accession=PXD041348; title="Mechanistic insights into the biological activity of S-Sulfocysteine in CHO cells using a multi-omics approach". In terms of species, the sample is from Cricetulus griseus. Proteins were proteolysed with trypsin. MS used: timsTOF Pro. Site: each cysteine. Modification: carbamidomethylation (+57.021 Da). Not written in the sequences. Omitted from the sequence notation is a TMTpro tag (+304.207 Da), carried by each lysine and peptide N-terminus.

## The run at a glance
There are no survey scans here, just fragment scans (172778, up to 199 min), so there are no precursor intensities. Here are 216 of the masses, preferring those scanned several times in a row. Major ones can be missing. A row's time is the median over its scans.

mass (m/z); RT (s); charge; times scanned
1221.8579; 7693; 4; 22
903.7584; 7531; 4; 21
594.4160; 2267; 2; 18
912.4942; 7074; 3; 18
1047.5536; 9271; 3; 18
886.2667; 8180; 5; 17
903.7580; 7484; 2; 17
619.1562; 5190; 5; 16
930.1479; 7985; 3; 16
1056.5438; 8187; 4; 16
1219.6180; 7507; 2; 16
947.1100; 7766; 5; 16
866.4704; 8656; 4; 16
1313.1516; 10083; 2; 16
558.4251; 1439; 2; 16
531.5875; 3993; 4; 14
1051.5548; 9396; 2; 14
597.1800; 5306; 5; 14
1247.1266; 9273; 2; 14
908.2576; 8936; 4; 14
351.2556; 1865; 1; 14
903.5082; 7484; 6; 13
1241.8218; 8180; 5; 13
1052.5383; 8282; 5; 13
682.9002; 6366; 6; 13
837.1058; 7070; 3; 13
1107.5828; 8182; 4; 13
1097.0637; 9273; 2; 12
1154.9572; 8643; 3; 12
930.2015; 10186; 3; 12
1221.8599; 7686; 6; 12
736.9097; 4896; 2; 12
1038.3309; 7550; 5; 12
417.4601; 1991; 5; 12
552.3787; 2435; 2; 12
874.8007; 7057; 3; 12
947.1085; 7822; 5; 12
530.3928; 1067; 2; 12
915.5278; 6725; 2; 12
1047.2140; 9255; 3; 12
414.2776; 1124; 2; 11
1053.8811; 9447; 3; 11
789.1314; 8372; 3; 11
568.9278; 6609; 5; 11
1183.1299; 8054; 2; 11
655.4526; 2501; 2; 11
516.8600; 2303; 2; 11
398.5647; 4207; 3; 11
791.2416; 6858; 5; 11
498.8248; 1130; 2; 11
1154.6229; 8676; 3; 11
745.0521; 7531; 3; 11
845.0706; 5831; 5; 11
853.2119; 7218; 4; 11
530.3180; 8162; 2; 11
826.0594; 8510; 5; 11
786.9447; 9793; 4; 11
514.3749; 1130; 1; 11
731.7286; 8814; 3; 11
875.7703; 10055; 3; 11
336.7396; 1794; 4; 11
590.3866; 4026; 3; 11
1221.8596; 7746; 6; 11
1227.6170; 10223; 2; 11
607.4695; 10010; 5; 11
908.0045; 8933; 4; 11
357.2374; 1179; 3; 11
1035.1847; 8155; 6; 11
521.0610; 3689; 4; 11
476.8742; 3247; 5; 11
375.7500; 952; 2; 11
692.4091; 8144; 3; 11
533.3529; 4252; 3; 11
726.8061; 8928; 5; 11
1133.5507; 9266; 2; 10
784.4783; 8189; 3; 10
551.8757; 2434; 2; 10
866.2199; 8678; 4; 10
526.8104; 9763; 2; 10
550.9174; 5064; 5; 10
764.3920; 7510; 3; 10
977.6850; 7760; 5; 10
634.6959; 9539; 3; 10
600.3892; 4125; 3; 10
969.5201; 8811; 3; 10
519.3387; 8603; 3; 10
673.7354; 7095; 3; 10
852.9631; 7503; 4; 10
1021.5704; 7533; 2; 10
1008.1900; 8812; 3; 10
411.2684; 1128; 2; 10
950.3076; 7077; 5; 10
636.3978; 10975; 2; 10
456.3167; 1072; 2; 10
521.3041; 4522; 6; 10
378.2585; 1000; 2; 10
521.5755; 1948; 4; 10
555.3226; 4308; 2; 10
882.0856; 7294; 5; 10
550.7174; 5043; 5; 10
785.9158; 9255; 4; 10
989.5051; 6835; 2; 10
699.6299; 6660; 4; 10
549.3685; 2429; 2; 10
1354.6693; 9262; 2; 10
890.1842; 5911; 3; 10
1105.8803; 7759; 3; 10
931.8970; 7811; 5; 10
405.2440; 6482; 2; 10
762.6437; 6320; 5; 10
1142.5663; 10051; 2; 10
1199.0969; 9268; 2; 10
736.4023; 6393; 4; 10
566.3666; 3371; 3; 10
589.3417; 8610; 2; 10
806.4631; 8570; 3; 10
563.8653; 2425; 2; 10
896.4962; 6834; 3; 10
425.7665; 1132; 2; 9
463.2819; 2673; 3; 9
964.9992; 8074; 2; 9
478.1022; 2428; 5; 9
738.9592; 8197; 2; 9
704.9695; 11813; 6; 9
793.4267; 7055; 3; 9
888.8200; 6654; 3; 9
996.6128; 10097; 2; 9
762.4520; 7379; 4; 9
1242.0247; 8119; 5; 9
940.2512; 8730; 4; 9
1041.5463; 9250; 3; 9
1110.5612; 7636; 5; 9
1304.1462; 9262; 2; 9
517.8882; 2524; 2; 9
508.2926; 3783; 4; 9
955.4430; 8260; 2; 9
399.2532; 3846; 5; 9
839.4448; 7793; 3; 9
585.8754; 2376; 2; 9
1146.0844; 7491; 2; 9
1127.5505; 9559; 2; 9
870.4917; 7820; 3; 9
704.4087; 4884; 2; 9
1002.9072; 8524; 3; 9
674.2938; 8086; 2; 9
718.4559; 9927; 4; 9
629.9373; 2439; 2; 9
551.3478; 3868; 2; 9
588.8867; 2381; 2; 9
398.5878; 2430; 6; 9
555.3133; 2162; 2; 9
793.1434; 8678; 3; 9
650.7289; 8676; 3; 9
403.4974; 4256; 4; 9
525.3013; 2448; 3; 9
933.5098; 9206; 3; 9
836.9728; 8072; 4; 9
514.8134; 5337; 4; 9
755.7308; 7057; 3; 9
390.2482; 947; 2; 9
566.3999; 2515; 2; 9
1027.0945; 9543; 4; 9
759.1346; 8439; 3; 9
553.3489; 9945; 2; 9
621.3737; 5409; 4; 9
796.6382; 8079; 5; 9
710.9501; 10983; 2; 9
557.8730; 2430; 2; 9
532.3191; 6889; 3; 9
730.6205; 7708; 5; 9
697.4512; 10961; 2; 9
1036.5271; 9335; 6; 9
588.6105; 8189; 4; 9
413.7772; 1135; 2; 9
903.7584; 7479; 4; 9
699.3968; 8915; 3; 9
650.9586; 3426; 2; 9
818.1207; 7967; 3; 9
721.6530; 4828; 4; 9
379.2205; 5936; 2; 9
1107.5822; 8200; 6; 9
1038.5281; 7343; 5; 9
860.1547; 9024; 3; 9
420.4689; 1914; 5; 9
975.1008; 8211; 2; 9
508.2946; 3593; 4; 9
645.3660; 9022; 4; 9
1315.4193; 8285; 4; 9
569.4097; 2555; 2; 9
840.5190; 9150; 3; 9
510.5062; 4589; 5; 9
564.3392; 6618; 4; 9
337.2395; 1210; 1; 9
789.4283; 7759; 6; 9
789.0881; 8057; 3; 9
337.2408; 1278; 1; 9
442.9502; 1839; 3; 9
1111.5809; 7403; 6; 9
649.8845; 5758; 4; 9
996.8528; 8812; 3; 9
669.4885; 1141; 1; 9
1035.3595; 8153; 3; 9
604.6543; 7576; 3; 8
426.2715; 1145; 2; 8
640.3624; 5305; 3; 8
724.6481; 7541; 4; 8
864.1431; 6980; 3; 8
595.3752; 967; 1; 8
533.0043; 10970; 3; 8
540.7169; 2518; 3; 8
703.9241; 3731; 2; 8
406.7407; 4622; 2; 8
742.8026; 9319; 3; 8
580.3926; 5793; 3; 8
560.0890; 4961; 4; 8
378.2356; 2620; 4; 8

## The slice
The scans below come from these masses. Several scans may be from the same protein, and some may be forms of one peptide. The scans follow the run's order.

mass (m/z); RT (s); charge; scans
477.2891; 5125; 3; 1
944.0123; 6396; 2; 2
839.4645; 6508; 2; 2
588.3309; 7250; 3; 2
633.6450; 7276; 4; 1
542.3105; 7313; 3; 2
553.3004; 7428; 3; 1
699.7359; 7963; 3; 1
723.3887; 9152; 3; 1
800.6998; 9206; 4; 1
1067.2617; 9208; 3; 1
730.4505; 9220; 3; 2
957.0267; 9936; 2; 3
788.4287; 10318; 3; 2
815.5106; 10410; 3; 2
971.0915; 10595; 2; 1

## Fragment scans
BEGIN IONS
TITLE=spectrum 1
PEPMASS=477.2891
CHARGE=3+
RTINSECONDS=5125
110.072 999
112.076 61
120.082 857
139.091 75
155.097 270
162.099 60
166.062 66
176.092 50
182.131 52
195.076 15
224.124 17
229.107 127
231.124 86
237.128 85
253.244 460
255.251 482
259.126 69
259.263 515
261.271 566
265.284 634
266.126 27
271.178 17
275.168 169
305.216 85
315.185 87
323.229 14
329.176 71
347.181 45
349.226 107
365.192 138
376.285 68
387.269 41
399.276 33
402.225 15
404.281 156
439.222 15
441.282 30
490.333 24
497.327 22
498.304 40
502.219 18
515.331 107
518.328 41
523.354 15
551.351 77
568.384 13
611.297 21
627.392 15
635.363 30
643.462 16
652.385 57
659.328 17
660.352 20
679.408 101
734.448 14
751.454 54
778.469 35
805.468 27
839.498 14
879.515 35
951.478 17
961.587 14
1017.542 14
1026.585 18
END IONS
Assignments: {"387.269": "y3 +VLR", "515.331": "y4 +Q", "652.385": "y5 +H", "751.454": "y6 +V", "879.515": "y7 +Q", "1026.585": "y8 +F", "404.281": "b1 +V", "551.351": "b2 +F", "679.408": "b3 +Q", "778.469": "b4 +V", "271.178": "y2-NH3", "498.304": "y4-NH3", "635.363": "y5-NH3", "376.285": "a1", "523.354": "a2", "365.192": "int QVH", "110.072": "imm(H)", "120.082": "imm(F)", "305.216": "intact tag"}
Match: VFQVHQVLR (99%)

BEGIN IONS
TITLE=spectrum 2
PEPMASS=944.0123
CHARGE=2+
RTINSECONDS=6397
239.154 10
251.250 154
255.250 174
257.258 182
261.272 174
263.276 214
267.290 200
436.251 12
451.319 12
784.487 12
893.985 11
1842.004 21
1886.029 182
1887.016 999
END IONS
Assignments: {"451.319": "y1 +K", "784.487": "y4 +GLY", "436.251": "b1 +M", "1887.016": "precursor"}
Match: MFTSTGSSGLYK (90%)

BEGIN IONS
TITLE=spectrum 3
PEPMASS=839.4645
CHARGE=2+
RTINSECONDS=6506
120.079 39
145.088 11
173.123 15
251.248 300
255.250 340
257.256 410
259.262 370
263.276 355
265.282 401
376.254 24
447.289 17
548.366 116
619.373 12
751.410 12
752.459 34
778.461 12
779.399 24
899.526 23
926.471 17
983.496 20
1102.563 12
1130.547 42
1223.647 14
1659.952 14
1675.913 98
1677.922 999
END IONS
Assignments: {"548.366": "y2 +PK", "752.459": "y4 +GF", "899.526": "y5 +F", "376.254": "b1 +A", "447.289": "b2 +A", "619.373": "b4 +TA", "779.399": "b5 +C", "926.471": "b6 +F", "983.496": "b7 +G", "1130.547": "b8 +F", "751.410": "a5", "1102.563": "a8", "1677.922": "precursor", "120.079": "imm(F)"}
Match: AATACFGFPK (90%)

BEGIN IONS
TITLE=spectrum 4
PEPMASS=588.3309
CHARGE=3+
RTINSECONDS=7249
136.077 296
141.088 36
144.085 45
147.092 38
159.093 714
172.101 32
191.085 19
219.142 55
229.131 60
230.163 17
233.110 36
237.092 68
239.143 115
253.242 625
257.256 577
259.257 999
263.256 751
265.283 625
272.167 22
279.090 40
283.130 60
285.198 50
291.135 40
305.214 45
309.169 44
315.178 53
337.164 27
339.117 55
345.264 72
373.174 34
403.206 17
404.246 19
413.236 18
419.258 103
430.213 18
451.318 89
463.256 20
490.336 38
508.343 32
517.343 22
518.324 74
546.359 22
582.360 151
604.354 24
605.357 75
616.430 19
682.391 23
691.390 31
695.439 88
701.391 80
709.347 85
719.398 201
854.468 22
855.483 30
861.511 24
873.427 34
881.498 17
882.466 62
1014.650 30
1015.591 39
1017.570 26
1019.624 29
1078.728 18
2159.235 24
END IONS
Assignments: {"451.318": "y1 +K", "582.360": "y2 +M", "695.439": "y3 +L", "419.258": "b1 +N", "518.324": "b2 +V", "605.357": "b3 +S", "719.398": "b4 +N", "882.466": "b5 +Y", "701.391": "b4-H2O", "490.336": "a2", "854.468": "a5", "136.077": "imm(Y)", "159.093": "imm(W)", "305.214": "intact tag"}
Match: NVSNYWLMK (99%)

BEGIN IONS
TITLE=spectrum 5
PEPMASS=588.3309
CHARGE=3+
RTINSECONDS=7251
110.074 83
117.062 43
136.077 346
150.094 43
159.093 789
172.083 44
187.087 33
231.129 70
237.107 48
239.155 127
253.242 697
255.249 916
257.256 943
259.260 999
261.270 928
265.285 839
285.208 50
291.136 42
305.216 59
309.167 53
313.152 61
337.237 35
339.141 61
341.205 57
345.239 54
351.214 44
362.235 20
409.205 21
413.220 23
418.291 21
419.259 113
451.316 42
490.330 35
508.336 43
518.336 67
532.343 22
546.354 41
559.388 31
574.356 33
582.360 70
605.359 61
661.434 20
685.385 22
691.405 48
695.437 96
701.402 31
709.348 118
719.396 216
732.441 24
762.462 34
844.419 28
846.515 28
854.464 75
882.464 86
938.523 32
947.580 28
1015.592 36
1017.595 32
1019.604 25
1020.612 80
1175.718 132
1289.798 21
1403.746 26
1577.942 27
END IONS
The same precursor as scan 4 and at about the same time. Shared peaks include that scan's b1, b2, b3, b4, b5, y1, y2 and y3.
Assignments: {"451.316": "y1 +K", "582.360": "y2 +M", "695.437": "y3 +L", "419.259": "b1 +N", "518.336": "b2 +V", "605.359": "b3 +S", "719.396": "b4 +N", "882.464": "b5 +Y", "701.402": "b4-H2O", "490.330": "a2", "691.405": "a4", "854.464": "a5", "136.077": "imm(Y)", "159.093": "imm(W)", "305.216": "intact tag"}
Match: NVSNYWLMK (99%)

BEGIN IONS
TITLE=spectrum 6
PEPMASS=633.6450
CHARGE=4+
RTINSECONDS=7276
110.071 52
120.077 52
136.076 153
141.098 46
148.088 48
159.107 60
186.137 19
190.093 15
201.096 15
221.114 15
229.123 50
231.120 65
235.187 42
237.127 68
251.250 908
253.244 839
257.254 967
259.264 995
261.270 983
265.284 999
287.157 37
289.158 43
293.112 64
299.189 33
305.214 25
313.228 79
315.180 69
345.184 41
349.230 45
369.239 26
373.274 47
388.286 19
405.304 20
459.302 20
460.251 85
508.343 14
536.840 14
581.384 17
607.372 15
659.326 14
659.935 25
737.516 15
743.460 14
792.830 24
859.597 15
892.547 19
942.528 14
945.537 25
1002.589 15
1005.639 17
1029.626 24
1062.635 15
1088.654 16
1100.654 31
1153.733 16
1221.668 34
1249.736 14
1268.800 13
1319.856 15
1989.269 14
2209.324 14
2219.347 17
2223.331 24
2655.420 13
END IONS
Assignments: {"460.251": "y4", "892.547": "y5 +K", "1005.639": "y6 +L", "659.935": "y9 2+ +VTI", "737.516": "b1 +K", "1029.626": "b3 +YE", "1100.654": "b4 +A", "607.372": "b5 2+ +I", "345.184": "y3-H2O", "743.460": "y11-NH3 2+", "136.076": "imm(Y)", "305.214": "intact tag"}
Match: KYEAIVTILKPSTR (90%)

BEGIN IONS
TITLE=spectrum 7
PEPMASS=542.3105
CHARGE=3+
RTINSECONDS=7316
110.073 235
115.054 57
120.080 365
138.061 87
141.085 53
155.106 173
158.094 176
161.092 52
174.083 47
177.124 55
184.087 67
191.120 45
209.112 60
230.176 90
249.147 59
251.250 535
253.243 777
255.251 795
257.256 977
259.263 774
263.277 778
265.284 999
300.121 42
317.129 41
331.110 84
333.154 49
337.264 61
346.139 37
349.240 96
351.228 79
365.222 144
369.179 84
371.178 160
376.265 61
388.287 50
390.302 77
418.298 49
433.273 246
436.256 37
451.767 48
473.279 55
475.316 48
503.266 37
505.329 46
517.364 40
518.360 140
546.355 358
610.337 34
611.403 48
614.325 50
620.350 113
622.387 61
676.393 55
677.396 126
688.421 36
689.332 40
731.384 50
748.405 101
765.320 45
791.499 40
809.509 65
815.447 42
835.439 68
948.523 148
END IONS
Assignments: {"473.279": "y4", "620.350": "y5 +F", "748.405": "y6 +Q", "835.439": "y7 +S", "948.523": "y8 +L", "433.273": "b1 +Q", "546.355": "b2 +L", "677.396": "b3 +M", "158.094": "y1-NH3", "731.384": "y6-NH3", "518.360": "a2", "120.080": "imm(F)"}
Match: QLMLSQFAQVR (99%)

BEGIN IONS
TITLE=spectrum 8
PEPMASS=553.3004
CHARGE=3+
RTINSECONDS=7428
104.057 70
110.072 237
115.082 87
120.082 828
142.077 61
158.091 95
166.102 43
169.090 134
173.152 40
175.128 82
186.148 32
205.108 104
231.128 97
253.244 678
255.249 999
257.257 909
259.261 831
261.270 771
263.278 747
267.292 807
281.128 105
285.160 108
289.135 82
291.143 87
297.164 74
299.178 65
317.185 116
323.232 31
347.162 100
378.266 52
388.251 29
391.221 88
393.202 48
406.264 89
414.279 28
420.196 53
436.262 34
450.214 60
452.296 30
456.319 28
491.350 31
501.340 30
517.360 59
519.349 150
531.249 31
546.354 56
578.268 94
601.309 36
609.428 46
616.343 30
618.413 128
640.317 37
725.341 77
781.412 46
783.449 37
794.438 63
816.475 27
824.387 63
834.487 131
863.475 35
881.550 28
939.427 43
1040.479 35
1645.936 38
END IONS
Assignments: {"450.214": "y4", "578.268": "y5 +Q", "725.341": "y6 +F", "939.427": "y8 +DV", "1040.479": "y9 +T", "406.264": "b1 +T", "519.349": "b2 +I", "618.413": "b3 +V", "834.487": "b5 +TD", "158.091": "y1-NH3", "289.135": "y2-NH3", "281.128": "y5-NH3 2+", "501.340": "b2-H2O", "816.475": "b5-H2O", "378.266": "a1", "491.350": "a2", "120.082": "imm(F)"}
Match: TIVTDVFQGSMR (99%)

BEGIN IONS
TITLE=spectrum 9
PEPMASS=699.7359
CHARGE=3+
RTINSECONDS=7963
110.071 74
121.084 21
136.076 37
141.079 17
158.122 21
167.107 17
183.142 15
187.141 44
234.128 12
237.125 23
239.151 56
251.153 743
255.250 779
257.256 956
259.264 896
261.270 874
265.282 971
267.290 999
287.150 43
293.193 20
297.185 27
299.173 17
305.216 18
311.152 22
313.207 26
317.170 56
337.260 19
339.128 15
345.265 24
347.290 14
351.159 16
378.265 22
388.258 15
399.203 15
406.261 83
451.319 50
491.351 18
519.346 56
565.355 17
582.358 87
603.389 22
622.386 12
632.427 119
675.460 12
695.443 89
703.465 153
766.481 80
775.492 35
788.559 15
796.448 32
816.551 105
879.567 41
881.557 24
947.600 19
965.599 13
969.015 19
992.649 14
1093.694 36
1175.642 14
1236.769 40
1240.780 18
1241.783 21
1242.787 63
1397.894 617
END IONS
Assignments: {"451.319": "y1 +K", "565.355": "y2 +N", "775.492": "y4 +PL", "388.258": "y4 2+", "796.448": "b5", "1175.642": "b8 +LHE", "110.071": "imm(H)", "305.216": "intact tag"}
Match: SFLSGLHEFPLNK (90%)

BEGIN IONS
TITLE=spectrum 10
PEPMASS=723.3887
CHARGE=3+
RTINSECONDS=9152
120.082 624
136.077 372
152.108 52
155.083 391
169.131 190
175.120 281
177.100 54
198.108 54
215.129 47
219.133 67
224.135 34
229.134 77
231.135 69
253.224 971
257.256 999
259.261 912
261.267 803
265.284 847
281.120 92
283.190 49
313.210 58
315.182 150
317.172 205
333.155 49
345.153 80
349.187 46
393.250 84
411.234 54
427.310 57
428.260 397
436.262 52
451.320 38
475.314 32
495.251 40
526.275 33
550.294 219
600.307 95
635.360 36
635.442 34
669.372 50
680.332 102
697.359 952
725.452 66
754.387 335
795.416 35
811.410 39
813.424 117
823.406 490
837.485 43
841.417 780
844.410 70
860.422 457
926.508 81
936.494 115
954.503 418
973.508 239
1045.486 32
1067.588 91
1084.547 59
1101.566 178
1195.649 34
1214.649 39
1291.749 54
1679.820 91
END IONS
Assignments: {"175.120": "y1 +R", "428.260": "y4 +GPV", "600.307": "y6 +GD", "349.187": "y7 2+ +P", "860.422": "y8 +Y", "973.508": "y9 +L", "1101.566": "y10 +Q", "1214.649": "y11 +I", "550.294": "b3 +MGG", "697.359": "b4 +F", "754.387": "b5 +G", "841.417": "b6 +S", "954.503": "b7 +I", "1067.588": "b8 +I", "1195.649": "b9 +Q", "411.234": "y4-NH3", "680.332": "y7-NH3", "1084.547": "y10-NH3", "823.406": "b6-H2O", "936.494": "b7-H2O", "669.372": "a4", "813.424": "a6", "926.508": "a7", "155.083": "int PG", "120.082": "imm(F)", "136.077": "imm(Y)"}
Match: MGGFGSIIQLYPGDGPVR (99%)

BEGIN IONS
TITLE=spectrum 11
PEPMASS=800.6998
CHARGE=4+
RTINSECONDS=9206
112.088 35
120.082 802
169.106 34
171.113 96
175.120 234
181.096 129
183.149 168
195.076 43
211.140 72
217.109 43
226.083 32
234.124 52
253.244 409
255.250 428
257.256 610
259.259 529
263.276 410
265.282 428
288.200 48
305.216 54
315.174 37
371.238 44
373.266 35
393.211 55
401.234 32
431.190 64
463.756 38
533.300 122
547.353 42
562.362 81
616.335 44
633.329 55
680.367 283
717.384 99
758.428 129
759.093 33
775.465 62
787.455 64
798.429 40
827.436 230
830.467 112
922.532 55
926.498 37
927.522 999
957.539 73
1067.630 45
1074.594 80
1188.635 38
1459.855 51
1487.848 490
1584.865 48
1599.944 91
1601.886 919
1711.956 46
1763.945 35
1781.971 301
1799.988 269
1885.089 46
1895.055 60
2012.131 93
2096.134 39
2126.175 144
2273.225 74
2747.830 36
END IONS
Assignments: {"175.120": "y1 +R", "288.200": "y2 +L", "616.335": "y5 +NVD", "717.384": "y6 +T", "830.467": "y7 +I", "927.522": "y8 +P", "1074.594": "y9 +F", "1188.635": "y10 +N", "533.300": "b2 +NN", "680.367": "b3 +F", "827.436": "b4 +F", "926.498": "b5 +V", "1487.848": "b7 +EK", "1601.886": "b8 +N", "1799.988": "b10 +PT", "2012.131": "b12 +IV", "2126.175": "b13 +N", "2273.225": "b14 +F", "1584.865": "b8-NH3", "1781.971": "b10-H2O", "1895.055": "b11-H2O", "1459.855": "a7", "547.353": "int KN", "775.465": "int VEKN", "112.088": "imm(R-NH3)", "120.082": "imm(F)"}
Match: NNFFVEKNPTIVNFPITNVDLR (99%)

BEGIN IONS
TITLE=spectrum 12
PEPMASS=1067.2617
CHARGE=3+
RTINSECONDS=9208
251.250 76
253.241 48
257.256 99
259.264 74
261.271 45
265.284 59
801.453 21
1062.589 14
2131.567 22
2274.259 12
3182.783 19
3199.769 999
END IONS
Assignments: {"2274.259": "y17", "801.453": "b8 2+", "3199.769": "precursor"}
Match: NNFFVEKNPTIVNFPITNVDLR (60%)

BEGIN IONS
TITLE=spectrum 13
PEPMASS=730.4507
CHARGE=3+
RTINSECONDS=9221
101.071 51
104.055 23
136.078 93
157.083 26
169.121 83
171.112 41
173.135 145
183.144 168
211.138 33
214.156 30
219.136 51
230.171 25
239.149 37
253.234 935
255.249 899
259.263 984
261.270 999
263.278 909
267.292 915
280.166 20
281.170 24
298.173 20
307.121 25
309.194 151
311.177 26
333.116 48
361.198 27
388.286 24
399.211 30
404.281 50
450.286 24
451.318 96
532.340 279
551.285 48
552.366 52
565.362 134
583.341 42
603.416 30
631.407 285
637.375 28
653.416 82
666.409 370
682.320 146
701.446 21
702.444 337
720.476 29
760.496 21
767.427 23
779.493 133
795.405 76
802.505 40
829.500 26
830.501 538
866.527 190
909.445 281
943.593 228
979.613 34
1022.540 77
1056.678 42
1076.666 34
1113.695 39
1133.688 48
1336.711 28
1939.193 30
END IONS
Assignments: {"451.318": "y1 +K", "565.362": "y2 +N", "666.409": "y3 +T", "779.493": "y4 +I", "866.527": "y5 +S", "979.613": "y6 +L", "1076.666": "y7 +P", "1133.688": "y8 +G", "829.500": "y13 2+", "404.281": "b1 +V", "532.340": "b2 +Q", "631.407": "b3 +V", "702.444": "b4 +A", "830.501": "b5 +Q", "943.593": "b6 +I", "1056.678": "b7 +L", "1113.695": "b8 +G", "603.416": "a3", "802.505": "a5", "280.166": "int PLS-H2O", "298.173": "int PLS", "101.071": "imm(Q)"}
Match: VQVAQILGPLSITNK (99%)
Likely co-fragmented peptide: DMMLNIINSSITTK/3 at m/z 730.41, with b2 551.285, y2 552.366, y3 653.416, b3 682.320, b4 795.405, b5 909.445

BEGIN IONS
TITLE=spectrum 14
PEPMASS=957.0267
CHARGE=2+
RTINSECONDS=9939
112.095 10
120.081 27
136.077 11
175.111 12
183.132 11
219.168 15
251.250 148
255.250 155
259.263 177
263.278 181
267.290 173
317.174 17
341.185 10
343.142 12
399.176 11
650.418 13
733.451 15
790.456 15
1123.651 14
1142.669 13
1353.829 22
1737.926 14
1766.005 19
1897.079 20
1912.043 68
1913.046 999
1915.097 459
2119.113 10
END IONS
Assignments: {"1913.046": "precursor", "136.077": "imm(Y)"}
Match: YDTLAQMLTLGNIR (60%)

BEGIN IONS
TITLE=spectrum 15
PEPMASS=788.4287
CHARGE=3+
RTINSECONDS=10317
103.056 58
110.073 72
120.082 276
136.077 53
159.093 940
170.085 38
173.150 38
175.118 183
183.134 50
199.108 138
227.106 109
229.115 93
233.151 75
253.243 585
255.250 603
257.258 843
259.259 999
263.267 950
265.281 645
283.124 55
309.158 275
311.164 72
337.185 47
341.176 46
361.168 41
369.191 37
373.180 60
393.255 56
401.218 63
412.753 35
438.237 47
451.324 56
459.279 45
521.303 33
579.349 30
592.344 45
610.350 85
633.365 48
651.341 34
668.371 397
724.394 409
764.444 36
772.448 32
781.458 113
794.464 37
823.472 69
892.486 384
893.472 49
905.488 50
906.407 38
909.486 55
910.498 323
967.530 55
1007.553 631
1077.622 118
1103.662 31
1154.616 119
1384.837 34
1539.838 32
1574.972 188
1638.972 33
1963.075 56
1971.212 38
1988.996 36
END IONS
Assignments: {"175.118": "y1 +R", "401.218": "y3 +PE", "668.371": "y6 +PGL", "781.458": "y7 +L", "1007.553": "y9 +PE", "1154.616": "y10 +F", "610.350": "b3 +FSA", "724.394": "b4 +N", "823.472": "b5 +V", "910.498": "b6 +S", "1963.075": "b15", "651.341": "y6-NH3", "764.444": "y7-NH3", "521.303": "b2-H2O", "592.344": "b3-H2O", "892.486": "b6-H2O", "893.472": "b6-NH3", "120.082": "imm(F)", "159.093": "imm(W)"}
Match: FSANVSWLFPELPGLPER (99%)

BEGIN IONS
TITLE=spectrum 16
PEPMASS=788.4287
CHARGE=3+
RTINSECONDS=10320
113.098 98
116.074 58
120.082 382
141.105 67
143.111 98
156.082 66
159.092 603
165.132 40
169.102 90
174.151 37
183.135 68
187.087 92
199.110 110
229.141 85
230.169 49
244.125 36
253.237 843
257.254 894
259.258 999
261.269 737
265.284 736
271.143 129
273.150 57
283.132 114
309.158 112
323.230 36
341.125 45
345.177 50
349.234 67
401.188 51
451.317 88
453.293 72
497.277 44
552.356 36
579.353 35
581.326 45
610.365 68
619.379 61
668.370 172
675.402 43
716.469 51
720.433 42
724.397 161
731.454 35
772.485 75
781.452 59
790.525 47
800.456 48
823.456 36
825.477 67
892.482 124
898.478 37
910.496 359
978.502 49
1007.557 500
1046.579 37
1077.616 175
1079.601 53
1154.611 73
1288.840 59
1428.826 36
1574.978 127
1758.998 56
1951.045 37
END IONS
The same precursor as scan 15 and at about the same time. Recurring here: that scan's b4, b5, b6, y6, y7, y9 and y10.
Assignments: {"668.370": "y6", "781.452": "y7 +L", "1007.557": "y9 +PE", "1154.611": "y10 +F", "724.397": "b4", "823.456": "b5 +V", "910.496": "b6 +S", "497.277": "y4-NH3", "892.482": "b6-H2O", "120.082": "imm(F)", "159.092": "imm(W)"}
Match: FSANVSWLFPELPGLPER (90%)

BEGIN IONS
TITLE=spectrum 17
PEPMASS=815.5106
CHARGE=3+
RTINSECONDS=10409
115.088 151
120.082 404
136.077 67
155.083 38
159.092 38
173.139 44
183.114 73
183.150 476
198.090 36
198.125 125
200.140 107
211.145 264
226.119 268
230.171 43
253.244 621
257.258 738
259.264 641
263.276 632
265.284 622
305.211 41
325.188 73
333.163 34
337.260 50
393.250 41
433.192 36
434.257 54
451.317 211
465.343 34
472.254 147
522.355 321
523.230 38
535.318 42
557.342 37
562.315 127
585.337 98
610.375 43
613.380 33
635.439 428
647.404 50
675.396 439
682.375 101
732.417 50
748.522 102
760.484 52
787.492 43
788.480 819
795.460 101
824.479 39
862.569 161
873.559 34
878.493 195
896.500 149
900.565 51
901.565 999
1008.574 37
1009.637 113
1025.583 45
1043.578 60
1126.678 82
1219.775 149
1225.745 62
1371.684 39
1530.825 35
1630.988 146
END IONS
Assignments: {"451.317": "y1 +K", "522.355": "y2 +A", "635.439": "y3 +L", "748.522": "y4 +I", "862.569": "y5 +N", "1009.637": "y6 +F", "1219.775": "y8 +PL", "434.257": "b1 +E", "562.315": "b2 +Q", "675.396": "b3 +L", "788.480": "b4 +I", "901.565": "b5 +I", "1126.678": "b7 +PQ", "1225.745": "b8 +V", "647.404": "a3", "760.484": "a4", "325.188": "int PQV", "472.254": "int PLFN", "585.337": "int PLFNI", "120.082": "imm(F)", "305.211": "intact tag"}
Match: EQLIIPQVPLFNILAK (99%)

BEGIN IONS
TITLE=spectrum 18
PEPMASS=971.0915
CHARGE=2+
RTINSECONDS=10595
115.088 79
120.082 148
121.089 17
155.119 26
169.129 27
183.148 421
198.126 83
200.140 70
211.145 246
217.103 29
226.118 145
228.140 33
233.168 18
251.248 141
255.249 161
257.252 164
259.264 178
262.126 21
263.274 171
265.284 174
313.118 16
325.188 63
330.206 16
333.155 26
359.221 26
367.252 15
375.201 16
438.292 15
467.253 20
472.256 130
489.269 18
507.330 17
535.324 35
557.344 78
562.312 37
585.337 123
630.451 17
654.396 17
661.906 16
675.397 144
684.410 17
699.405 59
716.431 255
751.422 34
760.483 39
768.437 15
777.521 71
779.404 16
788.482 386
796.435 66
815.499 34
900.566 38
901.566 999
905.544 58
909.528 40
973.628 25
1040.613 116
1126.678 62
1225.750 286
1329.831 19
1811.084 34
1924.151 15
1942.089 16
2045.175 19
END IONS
Against scan 17, this peptide measures about 503.34 Da lighter. Recurring here: scan 17's b2, b3, b4, b5, b7 and b8. Moved by the same mass: that scan's y8 to 716.431 (y6 here).
Assignments: {"716.431": "y6", "815.499": "y7 +V", "1040.613": "y9 +PQ", "562.312": "b2 +EQ", "675.397": "b3 +L", "788.482": "b4 +I", "901.566": "b5 +I", "1126.678": "b7 +PQ", "1225.750": "b8 +V", "489.269": "y4-NH3", "699.405": "y6-NH3", "760.483": "a4", "183.148": "int IP-CO", "211.145": "int IP", "226.118": "int PQ", "325.188": "int PQV", "375.201": "int LFN", "472.256": "int PLFN", "535.324": "int PQVPL", "585.337": "int PLFNI", "120.082": "imm(F)"}
Match: EQLIIPQVPLFNIL (90%)

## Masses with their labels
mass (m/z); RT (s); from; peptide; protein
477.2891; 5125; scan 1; VFQVHQVLR; Ubac2
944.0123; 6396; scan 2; MFTSTGSSGLYK; Ubac2
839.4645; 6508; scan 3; AATACFGFPK; Trmt6
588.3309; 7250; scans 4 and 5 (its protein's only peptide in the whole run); NVSNYWLMK; Thyn1 (rests on one peptide)
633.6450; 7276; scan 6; KYEAIVTILKPSTR; Trmt6
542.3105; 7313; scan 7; QLMLSQFAQVR; Ubac2
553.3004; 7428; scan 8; TIVTDVFQGSMR; Usp39
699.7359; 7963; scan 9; SFLSGLHEFPLNK; Trmt6
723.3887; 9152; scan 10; MGGFGSIIQLYPGDGPVR; Trmt6
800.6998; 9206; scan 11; NNFFVEKNPTIVNFPITNVDLR; Usp39
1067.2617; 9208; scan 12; NNFFVEKNPTIVNFPITNVDLR (uncertain); Usp39, if the peptide is right
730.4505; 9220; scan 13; VQVAQILGPLSITNK; Ubac2
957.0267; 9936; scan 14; YDTLAQMLTLGNIR (uncertain); Trmt6, if the peptide is right
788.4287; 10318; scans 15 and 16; FSANVSWLFPELPGLPER; Hyi
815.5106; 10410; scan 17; EQLIIPQVPLFNILAK; Usp39
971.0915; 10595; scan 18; EQLIIPQVPLFNIL; Usp39

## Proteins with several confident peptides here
- Scans 1, 2, 7 and 13: 4 peptides of Ubiquitin-associated domain-containing protein 2 (Ubac2, A0A8C2MJ76). These scans cover residues 1-12, 148-162, 197-205 and 253-263 of its 345 residues.
- Scans 3, 6, 9 and 10: 4 peptides of tRNA (adenine(58)-N(1))-methyltransferase non-catalytic subunit TRM6 (Trmt6, G3GSC9). These scans cover residues 153-166 and 221-261 of its 496 residues. Scan 14 may belong here too.
- Scans 8, 11, 17 and 18: 4 peptides of Ubiquitin carboxyl-terminal hydrolase 39 (Usp39, G3HPY5). These scans cover residues 342-353, 405-420 and 459-480 of its 564 residues. Scan 12 may belong here too.